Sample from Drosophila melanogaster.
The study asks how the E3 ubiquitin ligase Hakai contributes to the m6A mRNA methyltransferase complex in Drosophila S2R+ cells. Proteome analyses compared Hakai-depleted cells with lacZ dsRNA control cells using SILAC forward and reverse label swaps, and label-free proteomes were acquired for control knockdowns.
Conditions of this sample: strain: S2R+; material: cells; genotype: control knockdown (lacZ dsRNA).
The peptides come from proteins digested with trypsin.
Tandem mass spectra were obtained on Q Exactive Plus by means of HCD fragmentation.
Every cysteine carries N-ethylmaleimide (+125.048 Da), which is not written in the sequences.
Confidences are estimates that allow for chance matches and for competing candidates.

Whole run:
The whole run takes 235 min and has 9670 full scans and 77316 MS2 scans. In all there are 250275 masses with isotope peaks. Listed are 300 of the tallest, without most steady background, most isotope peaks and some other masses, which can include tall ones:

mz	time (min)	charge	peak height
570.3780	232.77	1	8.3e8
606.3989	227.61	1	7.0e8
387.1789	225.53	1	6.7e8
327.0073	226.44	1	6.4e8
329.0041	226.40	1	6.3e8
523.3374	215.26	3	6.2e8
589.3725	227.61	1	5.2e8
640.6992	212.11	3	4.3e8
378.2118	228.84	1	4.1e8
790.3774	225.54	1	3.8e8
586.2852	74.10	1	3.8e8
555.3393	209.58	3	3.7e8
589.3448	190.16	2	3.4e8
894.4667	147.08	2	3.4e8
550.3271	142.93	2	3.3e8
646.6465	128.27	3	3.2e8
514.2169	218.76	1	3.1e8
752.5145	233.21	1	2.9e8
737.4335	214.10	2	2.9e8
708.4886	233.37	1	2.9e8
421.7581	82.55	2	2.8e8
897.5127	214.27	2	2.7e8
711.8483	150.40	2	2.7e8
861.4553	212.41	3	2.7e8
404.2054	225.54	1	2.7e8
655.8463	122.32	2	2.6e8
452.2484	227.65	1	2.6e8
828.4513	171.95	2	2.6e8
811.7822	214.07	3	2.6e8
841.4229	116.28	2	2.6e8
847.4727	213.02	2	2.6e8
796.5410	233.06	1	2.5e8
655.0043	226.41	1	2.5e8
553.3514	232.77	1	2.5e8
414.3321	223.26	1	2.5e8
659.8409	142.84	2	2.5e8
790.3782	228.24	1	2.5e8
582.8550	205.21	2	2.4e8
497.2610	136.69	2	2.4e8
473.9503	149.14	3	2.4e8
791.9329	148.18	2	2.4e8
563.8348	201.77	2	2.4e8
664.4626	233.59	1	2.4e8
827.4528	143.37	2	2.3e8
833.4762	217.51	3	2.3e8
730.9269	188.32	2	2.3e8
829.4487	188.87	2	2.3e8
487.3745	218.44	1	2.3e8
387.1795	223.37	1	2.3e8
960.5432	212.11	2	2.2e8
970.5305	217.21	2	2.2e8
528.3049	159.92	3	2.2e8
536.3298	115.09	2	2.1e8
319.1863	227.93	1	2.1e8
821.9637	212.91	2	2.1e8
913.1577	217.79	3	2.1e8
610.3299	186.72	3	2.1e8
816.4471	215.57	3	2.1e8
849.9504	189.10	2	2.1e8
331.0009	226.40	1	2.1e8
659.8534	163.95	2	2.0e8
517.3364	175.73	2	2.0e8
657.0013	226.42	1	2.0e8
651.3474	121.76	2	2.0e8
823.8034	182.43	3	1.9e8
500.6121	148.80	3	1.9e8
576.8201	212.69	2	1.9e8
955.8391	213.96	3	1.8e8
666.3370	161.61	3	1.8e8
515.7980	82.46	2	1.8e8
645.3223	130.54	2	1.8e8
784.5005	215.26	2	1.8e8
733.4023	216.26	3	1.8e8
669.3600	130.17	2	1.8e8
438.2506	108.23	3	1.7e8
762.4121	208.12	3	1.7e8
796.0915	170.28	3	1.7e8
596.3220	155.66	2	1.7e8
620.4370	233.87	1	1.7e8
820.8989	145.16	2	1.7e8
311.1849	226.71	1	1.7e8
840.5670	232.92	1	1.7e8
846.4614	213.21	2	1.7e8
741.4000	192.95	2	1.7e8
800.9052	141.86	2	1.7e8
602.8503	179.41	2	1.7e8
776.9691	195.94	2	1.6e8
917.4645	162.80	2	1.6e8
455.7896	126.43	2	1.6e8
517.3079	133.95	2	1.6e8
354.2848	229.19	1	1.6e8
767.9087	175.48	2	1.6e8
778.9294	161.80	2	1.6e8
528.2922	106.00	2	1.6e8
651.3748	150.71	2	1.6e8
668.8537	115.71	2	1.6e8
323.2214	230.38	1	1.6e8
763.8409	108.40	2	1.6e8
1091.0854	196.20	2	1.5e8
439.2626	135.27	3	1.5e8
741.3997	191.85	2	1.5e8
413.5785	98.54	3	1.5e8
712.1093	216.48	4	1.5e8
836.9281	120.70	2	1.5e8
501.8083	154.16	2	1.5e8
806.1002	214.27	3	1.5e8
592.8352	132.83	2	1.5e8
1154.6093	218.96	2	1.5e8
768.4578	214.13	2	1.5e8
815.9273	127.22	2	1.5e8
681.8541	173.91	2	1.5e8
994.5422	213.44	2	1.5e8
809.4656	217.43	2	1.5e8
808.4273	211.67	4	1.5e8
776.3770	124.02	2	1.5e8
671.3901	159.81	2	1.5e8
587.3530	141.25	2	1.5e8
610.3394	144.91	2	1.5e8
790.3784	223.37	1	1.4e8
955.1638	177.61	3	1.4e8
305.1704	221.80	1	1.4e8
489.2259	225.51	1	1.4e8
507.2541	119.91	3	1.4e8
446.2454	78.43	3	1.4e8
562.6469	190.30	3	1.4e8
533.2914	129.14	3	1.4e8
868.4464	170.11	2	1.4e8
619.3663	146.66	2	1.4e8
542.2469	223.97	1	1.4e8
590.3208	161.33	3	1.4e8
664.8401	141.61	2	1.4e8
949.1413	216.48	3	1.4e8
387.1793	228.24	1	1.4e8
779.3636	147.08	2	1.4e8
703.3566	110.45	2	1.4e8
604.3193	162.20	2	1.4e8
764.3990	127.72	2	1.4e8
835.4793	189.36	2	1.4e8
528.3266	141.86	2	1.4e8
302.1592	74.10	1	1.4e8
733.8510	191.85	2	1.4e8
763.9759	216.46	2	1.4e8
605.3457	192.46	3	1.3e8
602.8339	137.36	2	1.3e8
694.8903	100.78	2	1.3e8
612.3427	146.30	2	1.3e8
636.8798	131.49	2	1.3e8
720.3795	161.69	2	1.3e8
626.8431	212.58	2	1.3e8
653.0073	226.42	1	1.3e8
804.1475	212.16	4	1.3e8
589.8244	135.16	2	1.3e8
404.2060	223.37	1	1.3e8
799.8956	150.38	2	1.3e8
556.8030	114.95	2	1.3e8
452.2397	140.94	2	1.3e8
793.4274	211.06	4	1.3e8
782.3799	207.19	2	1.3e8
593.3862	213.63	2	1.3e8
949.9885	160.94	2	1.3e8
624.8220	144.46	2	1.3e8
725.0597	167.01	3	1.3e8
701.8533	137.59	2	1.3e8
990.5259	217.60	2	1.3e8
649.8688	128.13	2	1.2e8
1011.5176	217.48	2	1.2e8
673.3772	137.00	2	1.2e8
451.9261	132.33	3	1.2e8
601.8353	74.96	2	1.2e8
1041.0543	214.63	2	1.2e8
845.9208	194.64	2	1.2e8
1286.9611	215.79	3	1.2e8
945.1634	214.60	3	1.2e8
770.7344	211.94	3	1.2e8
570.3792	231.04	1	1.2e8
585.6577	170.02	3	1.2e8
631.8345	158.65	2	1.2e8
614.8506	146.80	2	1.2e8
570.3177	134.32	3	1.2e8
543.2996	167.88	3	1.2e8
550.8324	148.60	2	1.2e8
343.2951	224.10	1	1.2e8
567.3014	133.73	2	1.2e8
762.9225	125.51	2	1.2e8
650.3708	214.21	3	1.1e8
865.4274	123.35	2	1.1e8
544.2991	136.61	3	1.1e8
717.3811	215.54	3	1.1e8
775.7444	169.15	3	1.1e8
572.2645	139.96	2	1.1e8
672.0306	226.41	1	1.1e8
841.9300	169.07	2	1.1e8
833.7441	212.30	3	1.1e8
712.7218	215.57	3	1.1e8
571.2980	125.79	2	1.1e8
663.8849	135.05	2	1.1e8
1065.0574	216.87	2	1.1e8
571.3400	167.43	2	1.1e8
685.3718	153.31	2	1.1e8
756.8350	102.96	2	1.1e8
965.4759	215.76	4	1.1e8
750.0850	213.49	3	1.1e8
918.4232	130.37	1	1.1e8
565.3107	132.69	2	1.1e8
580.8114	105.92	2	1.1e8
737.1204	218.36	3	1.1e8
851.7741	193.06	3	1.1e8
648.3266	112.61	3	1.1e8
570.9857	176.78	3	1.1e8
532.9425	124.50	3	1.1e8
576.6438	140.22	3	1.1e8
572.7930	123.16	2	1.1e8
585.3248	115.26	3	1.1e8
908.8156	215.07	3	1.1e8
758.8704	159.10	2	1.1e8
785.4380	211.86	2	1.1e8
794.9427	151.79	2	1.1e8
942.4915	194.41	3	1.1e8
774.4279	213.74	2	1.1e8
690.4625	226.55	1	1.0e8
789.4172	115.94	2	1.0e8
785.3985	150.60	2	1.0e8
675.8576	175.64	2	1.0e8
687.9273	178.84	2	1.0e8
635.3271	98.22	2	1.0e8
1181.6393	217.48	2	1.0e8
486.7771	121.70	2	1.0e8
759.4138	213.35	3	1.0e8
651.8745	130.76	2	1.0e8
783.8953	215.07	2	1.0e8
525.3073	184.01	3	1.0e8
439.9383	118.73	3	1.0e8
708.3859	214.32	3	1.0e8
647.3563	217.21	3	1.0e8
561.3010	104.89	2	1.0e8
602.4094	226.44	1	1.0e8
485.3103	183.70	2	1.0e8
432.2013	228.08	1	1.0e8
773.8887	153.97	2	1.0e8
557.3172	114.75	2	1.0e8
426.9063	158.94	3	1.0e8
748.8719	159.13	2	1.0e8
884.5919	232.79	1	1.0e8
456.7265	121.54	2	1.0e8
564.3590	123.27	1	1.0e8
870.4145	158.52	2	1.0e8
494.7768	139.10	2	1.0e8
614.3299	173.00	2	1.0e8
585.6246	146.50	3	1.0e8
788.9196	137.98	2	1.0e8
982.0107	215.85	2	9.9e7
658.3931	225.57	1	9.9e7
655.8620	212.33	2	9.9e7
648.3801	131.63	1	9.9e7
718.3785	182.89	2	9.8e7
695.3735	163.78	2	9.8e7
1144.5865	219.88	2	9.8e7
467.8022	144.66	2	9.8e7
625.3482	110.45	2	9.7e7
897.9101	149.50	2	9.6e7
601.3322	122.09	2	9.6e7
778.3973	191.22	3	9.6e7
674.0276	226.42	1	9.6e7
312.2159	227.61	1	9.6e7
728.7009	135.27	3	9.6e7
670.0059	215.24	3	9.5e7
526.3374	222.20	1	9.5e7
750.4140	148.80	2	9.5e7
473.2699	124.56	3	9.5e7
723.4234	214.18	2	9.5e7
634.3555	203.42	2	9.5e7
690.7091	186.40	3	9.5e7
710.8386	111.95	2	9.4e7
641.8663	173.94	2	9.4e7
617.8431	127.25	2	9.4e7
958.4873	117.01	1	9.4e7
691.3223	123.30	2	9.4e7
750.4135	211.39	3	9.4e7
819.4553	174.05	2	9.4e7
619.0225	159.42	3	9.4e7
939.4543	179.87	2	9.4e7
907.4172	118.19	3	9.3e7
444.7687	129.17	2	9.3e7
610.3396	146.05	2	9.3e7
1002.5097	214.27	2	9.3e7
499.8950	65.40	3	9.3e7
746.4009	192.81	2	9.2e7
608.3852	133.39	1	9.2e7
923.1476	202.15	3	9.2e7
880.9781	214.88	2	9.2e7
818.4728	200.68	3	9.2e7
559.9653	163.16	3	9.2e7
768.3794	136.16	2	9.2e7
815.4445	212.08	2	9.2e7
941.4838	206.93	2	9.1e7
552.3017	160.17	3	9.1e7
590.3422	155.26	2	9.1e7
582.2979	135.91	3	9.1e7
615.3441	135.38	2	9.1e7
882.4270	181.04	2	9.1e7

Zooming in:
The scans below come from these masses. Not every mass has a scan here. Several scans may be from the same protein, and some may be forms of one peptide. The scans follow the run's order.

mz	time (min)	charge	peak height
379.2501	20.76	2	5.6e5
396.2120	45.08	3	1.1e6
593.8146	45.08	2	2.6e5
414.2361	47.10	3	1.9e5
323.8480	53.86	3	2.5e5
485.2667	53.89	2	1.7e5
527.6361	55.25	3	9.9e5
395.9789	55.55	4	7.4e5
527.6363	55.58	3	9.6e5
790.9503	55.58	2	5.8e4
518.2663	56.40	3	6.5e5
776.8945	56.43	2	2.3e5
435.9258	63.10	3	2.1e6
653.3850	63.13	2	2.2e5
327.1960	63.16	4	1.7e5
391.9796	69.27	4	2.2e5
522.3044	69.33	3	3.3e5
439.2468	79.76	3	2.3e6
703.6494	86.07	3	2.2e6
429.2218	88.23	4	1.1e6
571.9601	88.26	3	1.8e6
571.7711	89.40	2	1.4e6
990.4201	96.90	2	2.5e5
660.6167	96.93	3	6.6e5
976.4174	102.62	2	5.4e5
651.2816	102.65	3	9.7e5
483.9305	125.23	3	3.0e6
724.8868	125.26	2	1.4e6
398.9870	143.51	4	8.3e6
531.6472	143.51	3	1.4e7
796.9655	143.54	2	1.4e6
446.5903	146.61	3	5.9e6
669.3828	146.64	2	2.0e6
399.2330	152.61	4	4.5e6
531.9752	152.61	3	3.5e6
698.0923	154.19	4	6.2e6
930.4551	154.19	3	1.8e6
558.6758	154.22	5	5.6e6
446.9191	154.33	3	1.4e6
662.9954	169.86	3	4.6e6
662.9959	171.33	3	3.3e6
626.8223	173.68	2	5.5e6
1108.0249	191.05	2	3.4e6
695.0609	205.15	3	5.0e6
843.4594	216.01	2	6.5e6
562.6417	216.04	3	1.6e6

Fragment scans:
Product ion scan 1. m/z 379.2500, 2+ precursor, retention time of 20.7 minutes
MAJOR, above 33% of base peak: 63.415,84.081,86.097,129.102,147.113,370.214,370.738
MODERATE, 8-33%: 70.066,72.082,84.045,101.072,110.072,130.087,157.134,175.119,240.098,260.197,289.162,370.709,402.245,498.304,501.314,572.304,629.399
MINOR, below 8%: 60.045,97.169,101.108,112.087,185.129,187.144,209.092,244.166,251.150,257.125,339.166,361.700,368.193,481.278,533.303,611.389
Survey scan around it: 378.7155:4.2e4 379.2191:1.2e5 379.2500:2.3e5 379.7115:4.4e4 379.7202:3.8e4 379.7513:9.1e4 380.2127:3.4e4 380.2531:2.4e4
Call: KGQALLK (confidence 95%)
Annotated peaks:
147.113 → y1
260.197 → y2
629.399 → y6
498.304 → b5
611.389 → b6
129.102 → y1-H2O
130.087 → y1-NH3
368.193 → b4-NH3
481.278 → b5-NH3
101.108 → a1
370.738 → parent-NH3^2
257.125 → GQA internal
84.045 → imm(Q-NH3)
84.081 → imm(K-NH3)
86.097 → imm(L/I)
101.072 → imm(Q)

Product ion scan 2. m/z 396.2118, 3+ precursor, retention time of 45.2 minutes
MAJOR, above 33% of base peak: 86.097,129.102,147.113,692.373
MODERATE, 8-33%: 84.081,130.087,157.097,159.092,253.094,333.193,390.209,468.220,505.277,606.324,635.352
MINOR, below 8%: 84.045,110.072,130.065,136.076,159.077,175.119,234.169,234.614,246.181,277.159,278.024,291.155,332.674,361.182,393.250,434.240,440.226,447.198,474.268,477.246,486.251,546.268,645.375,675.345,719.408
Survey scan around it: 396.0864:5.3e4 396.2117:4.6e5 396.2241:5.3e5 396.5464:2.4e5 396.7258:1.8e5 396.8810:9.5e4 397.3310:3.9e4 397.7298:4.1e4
Call: SKDHLTATWK (confidence 99%)
Annotated peaks:
147.113 → y1
333.193 → y2
434.240 → y3
505.277 → y4
606.324 → y5
719.408 → y6
486.251 → y8^2
468.220 → b4
234.614 → b4^2
291.155 → b5^2
129.102 → y1-H2O
130.087 → y1-NH3
477.246 → y8-H2O^2
332.674 → b6-H2O^2
440.226 → a4
390.209 → parent-H2O^3
253.094 → DH internal
84.081 → imm(K-NH3)
86.097 → imm(L/I)
110.072 → imm(H)
159.092 → imm(W)
Likely co-fragmented peptide: VGNQFVK/2 at m/z 396.22, with b2 157.097, y2 246.181, y3 393.250, b5 546.268, y5 635.352, y6 692.373

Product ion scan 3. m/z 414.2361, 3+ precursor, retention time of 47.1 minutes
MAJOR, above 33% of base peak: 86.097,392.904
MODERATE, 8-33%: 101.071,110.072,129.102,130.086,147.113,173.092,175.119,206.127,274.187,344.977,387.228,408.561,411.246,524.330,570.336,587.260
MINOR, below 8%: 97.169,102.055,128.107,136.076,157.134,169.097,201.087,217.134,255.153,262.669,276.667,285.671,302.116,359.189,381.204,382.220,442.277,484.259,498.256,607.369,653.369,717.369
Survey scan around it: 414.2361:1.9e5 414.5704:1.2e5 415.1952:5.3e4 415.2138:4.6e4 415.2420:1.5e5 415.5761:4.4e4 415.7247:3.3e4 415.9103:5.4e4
Call: VRVSQM[+15.9949]IHVR (confidence 99%)
Annotated peaks:
175.119 → y1
274.187 → y2
411.246 → y3
206.127 → y3^2
524.330 → y4
262.669 → y4^2
442.277 → b4
570.336 → b5
285.671 → b5^2
717.369 → b6
359.189 → b6^2
484.259 → b8^2
607.369 → y5-CH4SO
276.667 → b5-H2O^2
653.369 → b6-CH4SO
392.904 → parent-CH4SO^3
408.561 → parent-NH3^3
86.097 → imm(L/I)
101.071 → imm(Q)
110.072 → imm(H)

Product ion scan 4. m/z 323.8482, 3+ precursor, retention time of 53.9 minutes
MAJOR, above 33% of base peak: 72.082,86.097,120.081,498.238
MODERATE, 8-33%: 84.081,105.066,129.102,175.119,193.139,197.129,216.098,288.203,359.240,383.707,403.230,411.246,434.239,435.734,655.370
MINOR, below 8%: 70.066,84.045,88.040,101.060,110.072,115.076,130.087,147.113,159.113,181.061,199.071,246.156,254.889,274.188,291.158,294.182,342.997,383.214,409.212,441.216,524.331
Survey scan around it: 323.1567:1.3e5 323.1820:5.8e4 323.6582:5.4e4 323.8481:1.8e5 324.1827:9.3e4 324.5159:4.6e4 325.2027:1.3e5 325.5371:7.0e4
Relative to scan 3, the neutral mass is about 271.16 Da lighter. Recurring here: scan 3's y1, y2, y3 and y4.
Call: VSQMIHVR (confidence 99%)
Annotated peaks:
175.119 → y1
274.188 → y2
411.246 → y3
524.331 → y4
655.370 → y5
435.734 → y7^2
383.707 → y6-NH3^2
159.113 → a2
72.082 → imm(V)
84.045 → imm(Q-NH3)
86.097 → imm(L/I)
110.072 → imm(H)

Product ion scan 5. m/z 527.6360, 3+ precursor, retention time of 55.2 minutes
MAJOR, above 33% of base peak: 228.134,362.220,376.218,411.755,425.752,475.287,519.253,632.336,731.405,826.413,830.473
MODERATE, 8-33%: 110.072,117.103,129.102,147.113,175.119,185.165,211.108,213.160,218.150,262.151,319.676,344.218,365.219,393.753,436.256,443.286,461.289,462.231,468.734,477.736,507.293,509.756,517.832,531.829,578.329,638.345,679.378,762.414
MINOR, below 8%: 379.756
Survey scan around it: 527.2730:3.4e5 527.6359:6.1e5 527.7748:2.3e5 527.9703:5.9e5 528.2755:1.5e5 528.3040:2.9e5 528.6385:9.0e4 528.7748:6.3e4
Call: M[+15.9949]KKPHIVVIGAESR (confidence 99%)
Annotated peaks:
175.119 → y1
262.151 → y2
462.231 → y4
519.253 → y5
632.336 → y6
731.405 → y7
830.473 → y8
638.345 → b5
319.676 → b5^2
376.218 → b6^2
425.752 → b7^2
475.287 → b8^2
531.829 → b9^2
185.165 → IV-CO internal
213.160 → IV internal
110.072 → imm(H)

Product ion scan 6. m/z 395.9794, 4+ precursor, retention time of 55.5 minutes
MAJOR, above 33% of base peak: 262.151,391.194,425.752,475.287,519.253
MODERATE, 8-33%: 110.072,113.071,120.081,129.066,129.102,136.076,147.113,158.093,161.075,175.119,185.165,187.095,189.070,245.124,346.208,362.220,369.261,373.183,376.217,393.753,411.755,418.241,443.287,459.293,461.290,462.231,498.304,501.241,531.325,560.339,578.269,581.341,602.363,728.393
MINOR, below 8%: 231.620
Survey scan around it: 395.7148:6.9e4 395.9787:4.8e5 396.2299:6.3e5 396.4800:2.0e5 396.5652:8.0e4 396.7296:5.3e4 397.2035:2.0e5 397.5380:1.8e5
The same neutral mass as scan 5, in a different charge state and at about the same time. Shared peaks include scan 5's b6^2, b7^2, b8^2, y1, y2, y4 and y5.
Call: M[+15.9949]KKPHIVVIGAESR (confidence 98%)
Annotated peaks:
175.119 → y1
262.151 → y2
391.194 → y3
462.231 → y4
231.620 → y4^2
519.253 → y5
376.217 → b6^2
425.752 → b7^2
475.287 → b8^2
560.339 → b10^2
158.093 → y1-NH3
245.124 → y2-NH3
373.183 → y3-H2O
187.095 → y3-H2O^2
501.241 → y5-H2O
129.066 → GA internal
110.072 → imm(H)

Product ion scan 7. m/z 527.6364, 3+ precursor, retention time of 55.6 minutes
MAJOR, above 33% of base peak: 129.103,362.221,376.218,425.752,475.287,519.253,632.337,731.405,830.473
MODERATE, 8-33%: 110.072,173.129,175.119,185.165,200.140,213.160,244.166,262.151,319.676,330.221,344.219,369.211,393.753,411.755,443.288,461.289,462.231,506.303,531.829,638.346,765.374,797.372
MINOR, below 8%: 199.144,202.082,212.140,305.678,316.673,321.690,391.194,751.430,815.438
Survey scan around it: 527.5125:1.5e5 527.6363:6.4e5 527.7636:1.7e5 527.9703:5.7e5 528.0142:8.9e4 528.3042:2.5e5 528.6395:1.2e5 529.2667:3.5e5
The same neutral mass as scan 6, in a different charge state and at about the same time. The peaks in common include that scan's b6^2, b7^2, b8^2, y1, y2, y3, y4 and y5.
Call: M[+15.9949]KKPHIVVIGAESR (confidence 99%)
Annotated peaks:
175.119 → y1
262.151 → y2
391.194 → y3
462.231 → y4
519.253 → y5
632.337 → y6
316.673 → y6^2
731.405 → y7
830.473 → y8
638.346 → b5
319.676 → b5^2
751.430 → b6
376.218 → b6^2
425.752 → b7^2
475.287 → b8^2
531.829 → b9^2
212.140 → b2-CH4SO
506.303 → parent-CH4SO^3
185.165 → IV-CO internal
199.144 → VV internal
213.160 → IV internal
110.072 → imm(H)

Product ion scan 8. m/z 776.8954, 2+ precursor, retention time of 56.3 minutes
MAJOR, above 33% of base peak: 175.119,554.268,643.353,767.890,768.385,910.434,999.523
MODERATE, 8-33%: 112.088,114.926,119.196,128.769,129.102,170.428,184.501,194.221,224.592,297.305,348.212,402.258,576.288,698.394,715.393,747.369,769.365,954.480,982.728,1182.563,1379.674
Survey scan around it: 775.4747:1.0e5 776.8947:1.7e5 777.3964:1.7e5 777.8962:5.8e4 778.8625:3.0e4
Call: RPQGDQLDSANPVR (confidence 90%)
Annotated peaks:
175.119 → y1
643.353 → y6
999.523 → y9
554.268 → b5
910.434 → b8
767.890 → parent-H2O^2
768.385 → parent-NH3^2
112.088 → imm(R-NH3)

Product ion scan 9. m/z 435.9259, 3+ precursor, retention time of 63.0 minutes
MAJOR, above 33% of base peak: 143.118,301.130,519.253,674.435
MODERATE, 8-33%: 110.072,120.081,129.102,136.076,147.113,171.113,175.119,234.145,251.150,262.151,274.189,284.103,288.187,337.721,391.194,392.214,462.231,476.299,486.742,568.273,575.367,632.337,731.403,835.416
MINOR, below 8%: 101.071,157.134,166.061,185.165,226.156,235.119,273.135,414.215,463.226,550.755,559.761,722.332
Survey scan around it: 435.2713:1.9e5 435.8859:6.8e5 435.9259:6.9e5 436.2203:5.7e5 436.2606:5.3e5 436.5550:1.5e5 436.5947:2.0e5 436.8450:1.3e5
Relative to scan 5, the neutral mass is about 275.13 Da lighter. The peaks in common include that scan's y1, y2, y4, y5, y6 and y7. Shifted by that mass, divided by the ion's charge: that scan's b7^2 to 288.187 (b5^2 here), b8^2 to 337.721 (b6^2 here).
Call: KPHIVVIGAESR (confidence 99%)
Annotated peaks:
175.119 → y1
262.151 → y2
391.194 → y3
462.231 → y4
519.253 → y5
632.337 → y6
731.403 → y7
226.156 → b2
476.299 → b4
575.367 → b5
288.187 → b5^2
674.435 → b6
337.721 → b6^2
143.118 → IG-CO internal
171.113 → IG internal
235.119 → PH internal
251.150 → HI internal
110.072 → imm(H)

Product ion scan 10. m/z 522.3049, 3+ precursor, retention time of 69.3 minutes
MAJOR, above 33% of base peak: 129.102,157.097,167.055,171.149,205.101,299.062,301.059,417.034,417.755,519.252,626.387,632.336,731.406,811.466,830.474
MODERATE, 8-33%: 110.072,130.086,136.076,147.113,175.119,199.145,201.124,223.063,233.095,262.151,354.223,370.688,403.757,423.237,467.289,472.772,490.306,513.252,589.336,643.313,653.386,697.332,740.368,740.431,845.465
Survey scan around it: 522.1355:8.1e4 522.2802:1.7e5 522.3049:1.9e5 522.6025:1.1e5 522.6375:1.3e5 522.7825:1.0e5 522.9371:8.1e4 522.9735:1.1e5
Compared with scan 5, the neutral mass is about 15.99 Da lighter. The peaks in common include that scan's y1, y2, y5, y6, y7 and y8. Shifted by that mass, divided by the ion's charge: scan 5's b7^2 to 417.755, b8^2 to 467.289.
Call: MKKPHIVVIGAESR (confidence 99%)
Annotated peaks:
175.119 → y1
262.151 → y2
519.252 → y5
632.336 → y6
731.406 → y7
830.474 → y8
589.336 → y11^2
653.386 → y12^2
417.755 → b7^2
467.289 → b8^2
110.072 → imm(H)

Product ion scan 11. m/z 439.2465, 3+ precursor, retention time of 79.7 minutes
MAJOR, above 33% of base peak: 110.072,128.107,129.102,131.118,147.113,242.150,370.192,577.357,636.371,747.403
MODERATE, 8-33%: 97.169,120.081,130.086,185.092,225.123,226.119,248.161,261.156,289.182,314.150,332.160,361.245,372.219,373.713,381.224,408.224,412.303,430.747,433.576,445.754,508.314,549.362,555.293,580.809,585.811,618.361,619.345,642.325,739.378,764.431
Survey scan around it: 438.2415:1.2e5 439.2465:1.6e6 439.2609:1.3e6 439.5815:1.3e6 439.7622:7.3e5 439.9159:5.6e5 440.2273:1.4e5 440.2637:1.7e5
Call: RVIAHPSFFNK (confidence 99%)
Annotated peaks:
147.113 → y1
261.156 → y2
408.224 → y3
555.293 → y4
642.325 → y5
739.378 → y6
370.192 → y6^2
577.357 → b5
289.182 → b5^2
381.224 → b7^2
129.102 → y1-H2O
130.086 → y1-NH3
120.081 → b2-NH3^2
372.219 → b7-H2O^2
445.754 → b8-H2O^2
549.362 → a5
433.576 → parent-NH3^3
185.092 → PS internal
314.150 → PSF-H2O internal
332.160 → PSF internal
110.072 → imm(H)
Likely co-fragmented peptide: LQQFLTK/2 at m/z 439.26, with b2 242.150, y2 248.161, y3 361.245, y4 508.314, y5 636.371, y6 764.431

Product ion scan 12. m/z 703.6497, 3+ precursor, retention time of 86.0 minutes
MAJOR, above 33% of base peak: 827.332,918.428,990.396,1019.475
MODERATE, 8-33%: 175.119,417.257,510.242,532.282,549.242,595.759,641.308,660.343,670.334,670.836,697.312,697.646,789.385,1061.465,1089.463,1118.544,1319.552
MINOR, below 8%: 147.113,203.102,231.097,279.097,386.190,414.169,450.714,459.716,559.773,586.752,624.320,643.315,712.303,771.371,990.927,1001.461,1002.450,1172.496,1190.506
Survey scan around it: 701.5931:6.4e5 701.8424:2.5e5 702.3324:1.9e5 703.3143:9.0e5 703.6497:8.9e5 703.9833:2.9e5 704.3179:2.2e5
Call: RDNYYDYVTEEQDNRK at M+1 (confidence 99%)
Annotated peaks:
147.113 → y1
417.257 → y3
532.282 → y4
660.343 → y5
789.385 → y6
918.428 → y7
459.716 → y7^2
1019.475 → y8
510.242 → y8^2
1118.544 → y9
559.773 → y9^2
641.308 → y10^2
549.242 → b4
712.303 → b5
827.332 → b6
414.169 → b6^2
990.396 → b7
1089.463 → b8
1190.506 → b9
595.759 → b9^2
1319.552 → b10
643.315 → y5-NH3
771.371 → y6-H2O
386.190 → y6-H2O^2
450.714 → y7-H2O^2
1001.461 → y8-H2O
1002.450 → y8-NH3
1172.496 → b9-H2O
586.752 → b9-H2O^2
1061.465 → a8
697.312 → parent-H2O^3
697.646 → parent-NH3^3
203.102 → TE-CO internal
231.097 → TE internal
279.097 → YD internal

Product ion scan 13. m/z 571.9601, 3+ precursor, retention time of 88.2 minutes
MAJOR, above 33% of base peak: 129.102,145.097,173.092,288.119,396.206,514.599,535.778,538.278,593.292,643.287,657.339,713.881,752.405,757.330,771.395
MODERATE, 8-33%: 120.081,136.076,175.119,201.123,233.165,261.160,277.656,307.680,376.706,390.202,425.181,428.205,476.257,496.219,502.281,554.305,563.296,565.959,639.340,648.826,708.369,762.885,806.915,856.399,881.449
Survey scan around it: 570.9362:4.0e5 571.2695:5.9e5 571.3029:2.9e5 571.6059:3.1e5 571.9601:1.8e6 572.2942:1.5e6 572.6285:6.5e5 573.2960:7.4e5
Call: TADLKDVNNEWRPR (confidence 99%)
Annotated peaks:
175.119 → y1
307.680 → y4^2
535.778 → y8^2
593.292 → y9^2
657.339 → y10^2
713.881 → y11^2
476.257 → y11^3
771.395 → y12^2
514.599 → y12^3
806.915 → y13^2
538.278 → y13^3
173.092 → b2
288.119 → b3
648.826 → y10-NH3^2
762.885 → y12-NH3^2
145.097 → a2
565.959 → parent-H2O^3

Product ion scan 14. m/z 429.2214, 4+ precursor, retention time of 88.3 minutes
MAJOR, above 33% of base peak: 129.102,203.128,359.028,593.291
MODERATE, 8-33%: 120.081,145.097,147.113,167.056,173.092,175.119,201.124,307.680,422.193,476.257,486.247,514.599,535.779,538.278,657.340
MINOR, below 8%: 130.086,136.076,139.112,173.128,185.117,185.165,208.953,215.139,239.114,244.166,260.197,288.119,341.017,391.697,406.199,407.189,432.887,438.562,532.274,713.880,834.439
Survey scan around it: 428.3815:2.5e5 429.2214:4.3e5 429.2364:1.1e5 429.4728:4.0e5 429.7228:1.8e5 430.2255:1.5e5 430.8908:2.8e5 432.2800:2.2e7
The same neutral mass as scan 13, in a different charge state and at about the same time. Recurring here: that scan's y4^2, y8^2, y9^2, y10^2, y11^2, y11^3, y12^3 and y13^3.
Call: TADLKDVNNEWRPR (confidence 99%)
Annotated peaks:
175.119 → y1
307.680 → y4^2
535.779 → y8^2
593.291 → y9^2
657.340 → y10^2
438.562 → y10^3
713.880 → y11^2
476.257 → y11^3
514.599 → y12^3
538.278 → y13^3
173.092 → b2
288.119 → b3
486.247 → b9^2
145.097 → a2

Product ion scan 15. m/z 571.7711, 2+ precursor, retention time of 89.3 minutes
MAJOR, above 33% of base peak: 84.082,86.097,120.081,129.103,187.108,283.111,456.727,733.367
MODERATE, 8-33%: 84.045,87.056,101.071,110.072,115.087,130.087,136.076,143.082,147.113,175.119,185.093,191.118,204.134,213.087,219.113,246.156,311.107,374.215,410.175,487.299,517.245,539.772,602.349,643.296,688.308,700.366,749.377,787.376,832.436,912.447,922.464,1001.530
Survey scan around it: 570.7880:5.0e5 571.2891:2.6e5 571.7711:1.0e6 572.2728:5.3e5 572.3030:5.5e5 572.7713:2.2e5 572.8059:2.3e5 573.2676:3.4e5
Call: ETPDSFYVGK (confidence 90%)
Annotated peaks:
147.113 → y1
204.134 → y2
700.366 → y6
912.447 → y8
456.727 → y8^2
129.103 → y1-H2O
130.087 → y1-NH3
187.108 → y2-NH3
213.087 → b2-H2O
84.045 → imm(E-H2O)
84.082 → imm(K-NH3)
120.081 → imm(F)
136.076 → imm(Y)

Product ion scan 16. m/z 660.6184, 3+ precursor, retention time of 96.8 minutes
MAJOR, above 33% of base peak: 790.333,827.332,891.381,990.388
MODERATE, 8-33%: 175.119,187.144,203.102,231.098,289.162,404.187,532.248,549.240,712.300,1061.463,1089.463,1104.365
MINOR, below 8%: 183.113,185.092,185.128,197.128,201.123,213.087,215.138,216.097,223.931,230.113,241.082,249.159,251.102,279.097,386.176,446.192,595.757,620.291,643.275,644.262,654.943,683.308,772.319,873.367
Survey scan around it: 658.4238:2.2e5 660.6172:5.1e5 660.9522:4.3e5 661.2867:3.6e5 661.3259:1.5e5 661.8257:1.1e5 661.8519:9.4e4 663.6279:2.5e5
Call: RDNYYDYVTEEQDNR (confidence 99%)
Annotated peaks:
175.119 → y1
289.162 → y2
404.187 → y3
532.248 → y4
790.333 → y6
891.381 → y7
446.192 → y7^2
386.176 → b3
549.240 → b4
712.300 → b5
827.332 → b6
990.388 → b7
1089.463 → b8
595.757 → b9^2
643.275 → y5-H2O
644.262 → y5-NH3
772.319 → y6-H2O
873.367 → y7-H2O
1061.463 → a8
654.943 → parent-NH3^3
183.113 → VT-H2O internal
201.123 → VT internal
203.102 → TE-CO internal
213.087 → TE-H2O internal
231.098 → TE internal
251.102 → YD-CO internal
279.097 → YD internal

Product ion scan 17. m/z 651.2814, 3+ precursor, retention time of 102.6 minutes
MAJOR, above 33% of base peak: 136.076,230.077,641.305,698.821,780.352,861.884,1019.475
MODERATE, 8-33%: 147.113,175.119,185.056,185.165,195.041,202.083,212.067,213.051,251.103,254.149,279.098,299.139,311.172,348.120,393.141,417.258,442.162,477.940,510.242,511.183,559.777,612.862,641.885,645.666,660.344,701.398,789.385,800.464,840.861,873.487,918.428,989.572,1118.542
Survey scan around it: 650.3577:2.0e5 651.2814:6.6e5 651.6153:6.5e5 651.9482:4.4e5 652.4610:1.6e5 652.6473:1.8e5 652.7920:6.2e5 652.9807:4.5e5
Call: DNYYDYVTEEQDNRK (confidence 99%)
Annotated peaks:
147.113 → y1
417.258 → y3
660.344 → y5
789.385 → y6
918.428 → y7
1019.475 → y8
510.242 → y8^2
1118.542 → y9
559.777 → y9^2
641.305 → y10^2
698.821 → y11^2
780.352 → y12^2
861.884 → y13^2
230.077 → b2
393.141 → b3
212.067 → b2-H2O
213.051 → b2-NH3
202.083 → a2
251.103 → YD-CO internal
279.098 → YD internal
442.162 → YYD internal
136.076 → imm(Y)

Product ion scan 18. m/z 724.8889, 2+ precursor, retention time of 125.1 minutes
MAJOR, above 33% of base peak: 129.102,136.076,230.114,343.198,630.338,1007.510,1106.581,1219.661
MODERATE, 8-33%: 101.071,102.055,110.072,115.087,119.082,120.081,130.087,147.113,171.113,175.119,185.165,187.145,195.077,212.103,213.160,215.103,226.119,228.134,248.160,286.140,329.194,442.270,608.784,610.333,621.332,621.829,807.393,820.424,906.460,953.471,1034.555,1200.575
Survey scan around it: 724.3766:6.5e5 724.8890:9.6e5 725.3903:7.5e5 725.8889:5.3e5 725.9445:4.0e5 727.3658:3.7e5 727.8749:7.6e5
Call: TQLVTVCHLGPR (confidence 99%)
Annotated peaks:
175.119 → y1
329.194 → y3
807.393 → y6
906.460 → y7
1106.581 → y9
1219.661 → y10
610.333 → y10^2
230.114 → b2
343.198 → b3
442.270 → b4
1007.510 → b8
212.103 → b2-H2O
171.113 → LG internal
185.165 → LV-CO internal
213.160 → LV internal
101.071 → imm(Q)
110.072 → imm(H)

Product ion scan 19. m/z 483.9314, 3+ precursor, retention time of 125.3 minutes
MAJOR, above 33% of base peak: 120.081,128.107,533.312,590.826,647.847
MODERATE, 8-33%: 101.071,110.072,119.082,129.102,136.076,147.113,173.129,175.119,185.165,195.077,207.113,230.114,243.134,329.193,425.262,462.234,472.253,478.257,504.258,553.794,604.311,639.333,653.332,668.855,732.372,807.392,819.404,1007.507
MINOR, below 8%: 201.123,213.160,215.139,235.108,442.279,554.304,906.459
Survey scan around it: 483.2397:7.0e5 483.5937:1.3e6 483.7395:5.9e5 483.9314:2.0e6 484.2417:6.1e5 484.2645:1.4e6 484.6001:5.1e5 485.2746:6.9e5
Call: TQLVTVCHLGPR at M+1 (confidence 90%)
Annotated peaks:
175.119 → y1
329.193 → y3
442.279 → y4
807.392 → y6
906.459 → y7
553.794 → y9^2
230.114 → b2
1007.507 → b8
504.258 → b8^2
101.071 → imm(Q)
110.072 → imm(H)

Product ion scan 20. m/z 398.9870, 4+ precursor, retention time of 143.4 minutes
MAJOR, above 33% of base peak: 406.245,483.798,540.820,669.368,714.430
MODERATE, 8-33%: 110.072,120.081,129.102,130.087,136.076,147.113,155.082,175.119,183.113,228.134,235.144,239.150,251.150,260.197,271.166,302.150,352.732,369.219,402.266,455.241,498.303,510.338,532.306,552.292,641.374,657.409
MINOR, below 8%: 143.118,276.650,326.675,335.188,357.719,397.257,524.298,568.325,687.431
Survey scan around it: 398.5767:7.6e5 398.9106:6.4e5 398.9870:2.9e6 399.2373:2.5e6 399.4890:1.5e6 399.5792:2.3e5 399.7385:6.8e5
Call: VRLENGLPGFIHIK (confidence 99%)
Annotated peaks:
147.113 → y1
260.197 → y2
397.257 → y3
510.338 → y4
657.409 → y5
714.430 → y6
357.719 → y6^2
406.245 → y7^2
271.166 → y7^3
498.303 → b4
669.368 → b6
335.188 → b6^2
129.102 → y1-H2O
130.087 → y1-NH3
239.150 → b2-NH3
120.081 → b2-NH3^2
326.675 → b6-NH3^2
641.374 → a6
155.082 → PG internal
251.150 → IH internal
302.150 → PGF internal
455.241 → GFIH internal
552.292 → PGFIH internal
110.072 → imm(H)

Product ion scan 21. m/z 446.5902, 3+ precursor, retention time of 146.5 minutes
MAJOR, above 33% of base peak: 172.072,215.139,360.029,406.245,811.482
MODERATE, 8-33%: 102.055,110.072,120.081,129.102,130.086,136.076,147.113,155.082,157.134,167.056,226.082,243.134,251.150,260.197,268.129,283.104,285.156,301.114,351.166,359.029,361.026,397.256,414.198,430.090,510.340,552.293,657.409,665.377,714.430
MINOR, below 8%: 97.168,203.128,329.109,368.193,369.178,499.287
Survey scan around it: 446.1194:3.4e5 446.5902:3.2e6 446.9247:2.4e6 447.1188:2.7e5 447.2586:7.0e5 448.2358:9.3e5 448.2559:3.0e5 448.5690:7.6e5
Relative to scan 20, this peptide measures about 255.17 Da lighter. Shared peaks include scan 20's y1, y2, y3, y4, y5, y6 and y7^2. Shifted by that mass: scan 20's b4 to 243.134 (b2 here), b6 to 414.198 (b4 here).
Call: LENGLPGFIHIK (confidence 99%)
Annotated peaks:
147.113 → y1
260.197 → y2
397.256 → y3
510.340 → y4
657.409 → y5
714.430 → y6
811.482 → y7
406.245 → y7^2
243.134 → b2
414.198 → b4
129.102 → y1-H2O
130.086 → y1-NH3
215.139 → a2
155.082 → PG internal
172.072 → NG internal
251.150 → IH internal
283.104 → ENG-H2O internal
285.156 → NGL internal
301.114 → ENG internal
552.293 → PGFIH internal
665.377 → PGFIHI internal
102.055 → imm(E)
110.072 → imm(H)
120.081 → imm(F)

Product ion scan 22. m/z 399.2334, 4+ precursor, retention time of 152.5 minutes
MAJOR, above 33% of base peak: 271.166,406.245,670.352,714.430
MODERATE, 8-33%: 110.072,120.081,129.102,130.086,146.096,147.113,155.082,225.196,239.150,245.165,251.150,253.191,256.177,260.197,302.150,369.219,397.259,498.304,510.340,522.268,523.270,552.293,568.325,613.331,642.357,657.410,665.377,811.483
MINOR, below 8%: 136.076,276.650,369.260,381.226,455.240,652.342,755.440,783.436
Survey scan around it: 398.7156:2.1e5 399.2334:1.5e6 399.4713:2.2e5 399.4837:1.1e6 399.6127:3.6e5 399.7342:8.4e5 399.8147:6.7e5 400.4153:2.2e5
Relative to scan 20, the neutral mass is about 0.99 Da heavier. The peaks in common include that scan's y1, y2, y3, y4, y5, y6, y7^2 and y7^3. Shifted by that mass: that scan's b6 to 670.352.
Call: VRLEN[+0.9840]GLPGFIHIK (confidence 99%)
Annotated peaks:
147.113 → y1
260.197 → y2
397.259 → y3
510.340 → y4
657.410 → y5
714.430 → y6
811.483 → y7
406.245 → y7^2
271.166 → y7^3
256.177 → b2
369.260 → b3
498.304 → b4
613.331 → b5
670.352 → b6
783.436 → b7
129.102 → y1-H2O
130.086 → y1-NH3
239.150 → b2-NH3
120.081 → b2-NH3^2
652.342 → b6-H2O
642.357 → a6
755.440 → a7
155.082 → PG internal
251.150 → IH internal
302.150 → PGF internal
455.240 → GFIH internal
552.293 → PGFIH internal
665.377 → PGFIHI internal
110.072 → imm(H)

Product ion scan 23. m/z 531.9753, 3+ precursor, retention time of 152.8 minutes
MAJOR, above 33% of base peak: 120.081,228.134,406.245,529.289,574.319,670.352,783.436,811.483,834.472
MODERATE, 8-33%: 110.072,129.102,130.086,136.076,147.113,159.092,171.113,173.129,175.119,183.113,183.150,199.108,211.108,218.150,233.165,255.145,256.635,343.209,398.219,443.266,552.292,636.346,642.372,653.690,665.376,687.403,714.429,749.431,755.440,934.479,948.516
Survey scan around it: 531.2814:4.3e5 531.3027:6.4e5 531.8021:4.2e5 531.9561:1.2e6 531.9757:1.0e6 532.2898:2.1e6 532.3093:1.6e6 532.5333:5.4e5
Same neutral mass as scan 22, in a different charge state and at about the same time. The peaks in common include scan 22's b6, b7, y1, y6, y7 and y7^2.
Call: VRLEN[+0.9840]GLPGFIHIK (confidence 75%)
Annotated peaks:
147.113 → y1
714.429 → y6
811.483 → y7
406.245 → y7^2
670.352 → b6
783.436 → b7
129.102 → y1-H2O
130.086 → y1-NH3
120.081 → b2-NH3^2
755.440 → a7
398.219 → FIH internal
552.292 → PGFIH internal
665.376 → PGFIHI internal
110.072 → imm(H)

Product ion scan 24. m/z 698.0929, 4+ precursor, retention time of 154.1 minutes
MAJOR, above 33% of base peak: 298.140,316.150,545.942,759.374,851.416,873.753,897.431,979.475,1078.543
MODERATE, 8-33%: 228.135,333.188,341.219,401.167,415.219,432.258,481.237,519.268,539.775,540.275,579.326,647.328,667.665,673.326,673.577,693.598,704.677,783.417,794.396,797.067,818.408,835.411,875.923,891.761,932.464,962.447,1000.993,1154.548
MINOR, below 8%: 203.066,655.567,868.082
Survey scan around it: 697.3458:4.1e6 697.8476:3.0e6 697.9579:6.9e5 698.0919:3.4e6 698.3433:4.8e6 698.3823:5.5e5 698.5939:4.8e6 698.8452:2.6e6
Call: VADDIFQHIDVREEGKENDFSLGR (confidence 90%)
Annotated peaks:
432.258 → y4
579.326 → y5
818.408 → y14^2
545.942 → y14^3
875.923 → y15^2
932.464 → y16^2
1000.993 → y17^2
667.665 → y17^3
759.374 → y19^3
797.067 → y20^3
835.411 → y21^3
873.753 → y22^3
655.567 → y22^4
897.431 → y23^3
673.326 → y23^4
401.167 → b4
1154.548 → b10
673.577 → y23^4+i

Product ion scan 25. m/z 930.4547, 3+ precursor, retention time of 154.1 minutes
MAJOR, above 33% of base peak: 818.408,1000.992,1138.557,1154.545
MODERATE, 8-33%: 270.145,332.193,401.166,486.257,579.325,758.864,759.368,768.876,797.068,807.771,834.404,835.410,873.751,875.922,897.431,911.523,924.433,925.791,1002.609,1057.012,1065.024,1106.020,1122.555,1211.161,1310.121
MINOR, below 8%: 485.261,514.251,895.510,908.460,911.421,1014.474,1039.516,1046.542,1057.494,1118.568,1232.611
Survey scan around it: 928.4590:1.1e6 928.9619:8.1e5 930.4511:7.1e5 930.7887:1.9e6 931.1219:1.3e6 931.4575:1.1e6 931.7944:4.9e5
Same neutral mass as scan 24, in a different charge state and at about the same time. The peaks in common include scan 24's b10, y5, y14^2, y15^2, y17^2, y21^3, y22^3 and y23^3.
Call: VADDIFQHIDVREEGKENDFSLGR (confidence 90%)
Annotated peaks:
579.325 → y5
1122.555 → y10
768.876 → y13^2
818.408 → y14^2
875.922 → y15^2
1000.992 → y17^2
1065.024 → y18^2
1138.557 → y19^2
835.410 → y21^3
1310.121 → y22^2
873.751 → y22^3
897.431 → y23^3
401.166 → b4
514.251 → b5
1039.516 → b9
1154.545 → b10
834.404 → b14^2
1106.020 → b19^2
486.257 → a5

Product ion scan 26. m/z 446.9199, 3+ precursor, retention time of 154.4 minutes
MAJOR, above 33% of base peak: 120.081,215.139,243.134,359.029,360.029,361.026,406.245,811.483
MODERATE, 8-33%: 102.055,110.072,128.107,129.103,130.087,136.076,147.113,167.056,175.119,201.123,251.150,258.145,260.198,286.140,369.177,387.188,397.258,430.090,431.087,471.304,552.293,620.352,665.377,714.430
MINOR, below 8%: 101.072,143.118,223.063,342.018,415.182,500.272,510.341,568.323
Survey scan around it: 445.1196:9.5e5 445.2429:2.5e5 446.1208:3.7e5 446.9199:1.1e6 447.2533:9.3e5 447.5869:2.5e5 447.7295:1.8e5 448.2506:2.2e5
Compared with scan 21, this peptide measures about 0.99 Da heavier. The peaks in common include that scan's b2, y1, y2, y3, y4, y6, y7 and y7^2. Moved by the same mass: that scan's b4 to 415.182.
Call: LEN[+0.9840]GLPGFIHIK (confidence 90%)
Annotated peaks:
147.113 → y1
260.198 → y2
397.258 → y3
510.341 → y4
714.430 → y6
811.483 → y7
406.245 → y7^2
243.134 → b2
415.182 → b4
129.103 → y1-H2O
130.087 → y1-NH3
215.139 → a2
387.188 → a4
251.150 → IH internal
286.140 → N[+0.9840]GL internal
552.293 → PGFIH internal
665.377 → PGFIHI internal
102.055 → imm(E)
110.072 → imm(H)
120.081 → imm(F)

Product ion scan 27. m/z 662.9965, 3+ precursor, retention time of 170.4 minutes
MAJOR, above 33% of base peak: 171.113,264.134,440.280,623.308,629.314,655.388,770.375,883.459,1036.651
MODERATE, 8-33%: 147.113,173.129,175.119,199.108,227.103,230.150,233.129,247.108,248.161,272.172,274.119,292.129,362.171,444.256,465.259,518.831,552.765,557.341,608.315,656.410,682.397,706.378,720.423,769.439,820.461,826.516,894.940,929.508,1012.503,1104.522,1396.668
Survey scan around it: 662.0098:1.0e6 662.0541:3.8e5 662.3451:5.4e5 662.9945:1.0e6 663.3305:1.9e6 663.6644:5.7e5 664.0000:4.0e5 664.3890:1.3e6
Call: TPYTKPSAEELFDM[+15.9949]LTK (confidence 99%)
Annotated peaks:
147.113 → y1
248.161 → y2
623.308 → y5
770.375 → y6
883.459 → y7
1012.503 → y8
1396.668 → y12
894.940 → y15^2
629.314 → y16^3
199.108 → b2
362.171 → b3
1104.522 → b10
552.765 → b10^2
230.150 → y2-H2O
706.378 → y6-CH4SO
171.113 → a2

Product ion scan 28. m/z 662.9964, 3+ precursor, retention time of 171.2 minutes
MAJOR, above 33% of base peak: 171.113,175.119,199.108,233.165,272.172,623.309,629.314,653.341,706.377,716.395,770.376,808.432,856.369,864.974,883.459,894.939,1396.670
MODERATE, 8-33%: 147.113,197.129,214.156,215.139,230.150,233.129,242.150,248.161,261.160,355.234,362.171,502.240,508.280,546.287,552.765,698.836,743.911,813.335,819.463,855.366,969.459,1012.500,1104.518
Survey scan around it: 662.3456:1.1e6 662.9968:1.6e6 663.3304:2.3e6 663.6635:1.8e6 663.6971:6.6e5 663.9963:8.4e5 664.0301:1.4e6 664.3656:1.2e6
Same precursor as scan 27. The peaks in common include that scan's y2, y5, y6, y7, y8, y12, y15^2 and y16^3.
Call: TPYTKPSAEELFDM[+15.9949]LTK (confidence 99%)
Annotated peaks:
147.113 → y1
248.161 → y2
508.280 → y4
623.309 → y5
770.376 → y6
883.459 → y7
1012.500 → y8
1396.670 → y12
698.836 → y12^2
894.939 → y15^2
629.314 → y16^3
199.108 → b2
362.171 → b3
1104.518 → b10
552.765 → b10^2
230.150 → y2-H2O
706.377 → y6-CH4SO
819.463 → y7-CH4SO
171.113 → a2
197.129 → LT-H2O internal
215.139 → LT internal
233.165 → LF-CO internal
261.160 → LF internal

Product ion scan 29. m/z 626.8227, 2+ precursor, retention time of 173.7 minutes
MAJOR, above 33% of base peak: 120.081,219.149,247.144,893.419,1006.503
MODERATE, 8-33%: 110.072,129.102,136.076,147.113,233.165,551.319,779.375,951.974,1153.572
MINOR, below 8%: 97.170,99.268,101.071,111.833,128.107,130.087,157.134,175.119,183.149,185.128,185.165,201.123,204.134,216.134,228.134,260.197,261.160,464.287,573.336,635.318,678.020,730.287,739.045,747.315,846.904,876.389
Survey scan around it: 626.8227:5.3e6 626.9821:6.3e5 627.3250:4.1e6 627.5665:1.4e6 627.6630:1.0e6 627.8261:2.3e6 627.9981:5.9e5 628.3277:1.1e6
Call: VFINCSGFIK (confidence 99%)
Annotated peaks:
147.113 → y1
260.197 → y2
464.287 → y4
551.319 → y5
779.375 → y6
893.419 → y7
1006.503 → y8
1153.572 → y9
247.144 → b2
129.102 → y1-H2O
130.087 → y1-NH3
876.389 → y7-NH3
219.149 → a2
228.134 → IN internal
233.165 → FI-CO internal
261.160 → FI internal
120.081 → imm(F)

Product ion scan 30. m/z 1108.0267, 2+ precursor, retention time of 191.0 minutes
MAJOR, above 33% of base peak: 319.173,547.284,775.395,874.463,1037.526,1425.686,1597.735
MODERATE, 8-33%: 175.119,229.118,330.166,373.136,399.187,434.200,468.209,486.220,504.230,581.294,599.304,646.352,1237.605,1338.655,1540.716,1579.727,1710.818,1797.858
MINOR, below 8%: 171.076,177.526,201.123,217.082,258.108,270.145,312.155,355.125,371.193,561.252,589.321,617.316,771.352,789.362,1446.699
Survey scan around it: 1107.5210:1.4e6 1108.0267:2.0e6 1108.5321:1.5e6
Call: IDTSSLGDSTEAYVEVLDGSR at M+1 (confidence 99%)
Annotated peaks:
175.119 → y1
319.173 → y3
434.200 → y4
547.284 → y5
646.352 → y6
775.395 → y7
874.463 → y8
1037.526 → y9
1237.605 → y11
1338.655 → y12
1425.686 → y13
1540.716 → y14
1597.735 → y15
1710.818 → y16
1797.858 → y17
229.118 → b2
330.166 → b3
504.230 → b5
617.316 → b6
789.362 → b8
1579.727 → y15-H2O
312.155 → b3-H2O
399.187 → b4-H2O
486.220 → b5-H2O
599.304 → b6-H2O
771.352 → b8-H2O
201.123 → a2
589.321 → a6
217.082 → DT internal

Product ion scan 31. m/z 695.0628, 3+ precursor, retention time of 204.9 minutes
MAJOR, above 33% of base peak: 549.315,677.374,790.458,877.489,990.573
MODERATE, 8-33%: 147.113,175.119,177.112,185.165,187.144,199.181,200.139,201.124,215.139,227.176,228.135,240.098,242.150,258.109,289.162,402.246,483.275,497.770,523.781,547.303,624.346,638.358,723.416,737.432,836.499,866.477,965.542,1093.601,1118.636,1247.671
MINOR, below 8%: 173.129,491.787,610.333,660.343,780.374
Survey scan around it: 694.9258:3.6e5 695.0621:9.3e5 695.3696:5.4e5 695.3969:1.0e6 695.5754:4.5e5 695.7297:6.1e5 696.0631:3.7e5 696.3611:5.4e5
Call: VPREQLLEQLSLQFINR (confidence 99%)
Annotated peaks:
175.119 → y1
289.162 → y2
402.246 → y3
549.315 → y4
677.374 → y5
790.458 → y6
877.489 → y7
990.573 → y8
1118.636 → y9
1247.671 → y10
624.346 → y10^2
737.432 → y12^2
610.333 → b5
723.416 → b6
836.499 → b7
965.542 → b8
483.275 → b8^2
1093.601 → b9
547.303 → b9^2
660.343 → y5-NH3
638.358 → b11-H2O^2
173.129 → LS-CO internal
199.181 → LL-CO internal
200.139 → IN-CO internal
201.124 → LS internal
227.176 → LL internal
228.135 → IN internal
240.098 → EQ-H2O internal
242.150 → QL internal
258.109 → EQ internal

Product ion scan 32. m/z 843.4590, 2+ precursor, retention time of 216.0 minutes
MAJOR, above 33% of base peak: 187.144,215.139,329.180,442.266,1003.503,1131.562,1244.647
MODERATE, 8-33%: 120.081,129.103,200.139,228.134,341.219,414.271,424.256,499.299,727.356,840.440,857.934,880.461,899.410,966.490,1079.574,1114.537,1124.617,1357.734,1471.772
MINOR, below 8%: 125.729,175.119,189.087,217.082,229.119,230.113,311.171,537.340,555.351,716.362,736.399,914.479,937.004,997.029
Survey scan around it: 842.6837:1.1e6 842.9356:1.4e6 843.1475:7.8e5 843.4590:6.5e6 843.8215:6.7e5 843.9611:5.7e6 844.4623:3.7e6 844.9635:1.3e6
Call: TINLLQYICGLGPR (confidence 99%)
Annotated peaks:
175.119 → y1
499.299 → y5
727.356 → y6
840.440 → y7
1003.503 → y8
1131.562 → y9
1471.772 → y12
215.139 → b2
329.180 → b3
442.266 → b4
555.351 → b5
1114.537 → y9-NH3
311.171 → b3-H2O
424.256 → b4-H2O
537.340 → b5-H2O
187.144 → a2
414.271 → a4
200.139 → IN-CO internal
228.134 → IN internal
341.219 → INL internal

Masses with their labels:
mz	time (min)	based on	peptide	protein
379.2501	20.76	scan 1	KGQALLK	Spt6
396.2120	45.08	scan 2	SKDHLTATWK	Spt6
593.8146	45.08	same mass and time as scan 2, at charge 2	SKDHLTATWK	Spt6
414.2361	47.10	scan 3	VRVSQM[+15.9949]IHVR	Spt6
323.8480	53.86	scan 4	VSQMIHVR	Spt6
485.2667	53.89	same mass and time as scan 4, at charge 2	VSQMIHVR	Spt6
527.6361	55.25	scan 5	M[+15.9949]KKPHIVVIGAESR	Spt6
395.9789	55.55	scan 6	M[+15.9949]KKPHIVVIGAESR	Spt6
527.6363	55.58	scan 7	M[+15.9949]KKPHIVVIGAESR	Spt6
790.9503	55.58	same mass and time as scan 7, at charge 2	M[+15.9949]KKPHIVVIGAESR	Spt6
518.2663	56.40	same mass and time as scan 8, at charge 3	RPQGDQLDSANPVR	Spt6
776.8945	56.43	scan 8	RPQGDQLDSANPVR	Spt6
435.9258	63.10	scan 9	KPHIVVIGAESR	Spt6
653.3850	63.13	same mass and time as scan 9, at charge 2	KPHIVVIGAESR	Spt6
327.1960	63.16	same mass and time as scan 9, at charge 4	KPHIVVIGAESR	Spt6
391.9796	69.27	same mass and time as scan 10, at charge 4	MKKPHIVVIGAESR	Spt6
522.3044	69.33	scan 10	MKKPHIVVIGAESR	Spt6
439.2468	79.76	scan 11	RVIAHPSFFNK	Spt6
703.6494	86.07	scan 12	RDNYYDYVTEEQDNRK at M+1	Spt6
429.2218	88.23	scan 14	TADLKDVNNEWRPR	Spt6
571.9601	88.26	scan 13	TADLKDVNNEWRPR	Spt6
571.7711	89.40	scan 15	ETPDSFYVGK	Spt6
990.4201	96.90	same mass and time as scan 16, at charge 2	RDNYYDYVTEEQDNR	Spt6
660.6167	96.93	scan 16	RDNYYDYVTEEQDNR	Spt6
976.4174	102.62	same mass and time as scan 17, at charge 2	DNYYDYVTEEQDNRK	Spt6
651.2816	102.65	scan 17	DNYYDYVTEEQDNRK	Spt6
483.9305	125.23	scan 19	TQLVTVCHLGPR at M+1	Spt6
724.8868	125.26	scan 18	TQLVTVCHLGPR	Spt6
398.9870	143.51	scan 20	VRLENGLPGFIHIK	Spt6
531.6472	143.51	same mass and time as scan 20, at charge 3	VRLENGLPGFIHIK	Spt6
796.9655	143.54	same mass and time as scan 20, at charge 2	VRLENGLPGFIHIK	Spt6
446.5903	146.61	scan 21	LENGLPGFIHIK	Spt6
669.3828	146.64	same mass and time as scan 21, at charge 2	LENGLPGFIHIK	Spt6
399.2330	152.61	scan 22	VRLEN[+0.9840]GLPGFIHIK	Spt6
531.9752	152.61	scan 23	VRLEN[+0.9840]GLPGFIHIK (uncertain)	Spt6, if the peptide is right
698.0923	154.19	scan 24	VADDIFQHIDVREEGKENDFSLGR	Spt6
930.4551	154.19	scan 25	VADDIFQHIDVREEGKENDFSLGR	Spt6
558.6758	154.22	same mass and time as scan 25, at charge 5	VADDIFQHIDVREEGKENDFSLGR	Spt6
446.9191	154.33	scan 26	LEN[+0.9840]GLPGFIHIK	Spt6
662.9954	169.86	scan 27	TPYTKPSAEELFDM[+15.9949]LTK	Spt6
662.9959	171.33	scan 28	TPYTKPSAEELFDM[+15.9949]LTK	Spt6
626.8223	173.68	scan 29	VFINCSGFIK	Spt6
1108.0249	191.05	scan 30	IDTSSLGDSTEAYVEVLDGSR at M+1	Spt6
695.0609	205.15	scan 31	VPREQLLEQLSLQFINR	Spt6
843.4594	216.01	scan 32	TINLLQYICGLGPR	Spt6
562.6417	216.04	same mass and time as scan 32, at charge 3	TINLLQYICGLGPR	Spt6

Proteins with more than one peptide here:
- Scans 1, 2, 3, 4, 5, 6, 7, 8, 9, 10, 11, 12, 13, 14, 15, 16, 17, 18, 19, 20, 21, 22, 24, 25, 26, 27, 28, 29, 30, 31 and 32: 22 peptides of Transcription elongation factor SPT6 (Spt6, Q9W420). These scans cover residues 846-859, 953-969, 986-1006, 1019-1061, 1141-1167, 1180-1193, 1234-1247, 1261-1270, 1287-1316, 1333-1343 and 1368-1401 of its 1831 residues. Scan 23 may belong here too.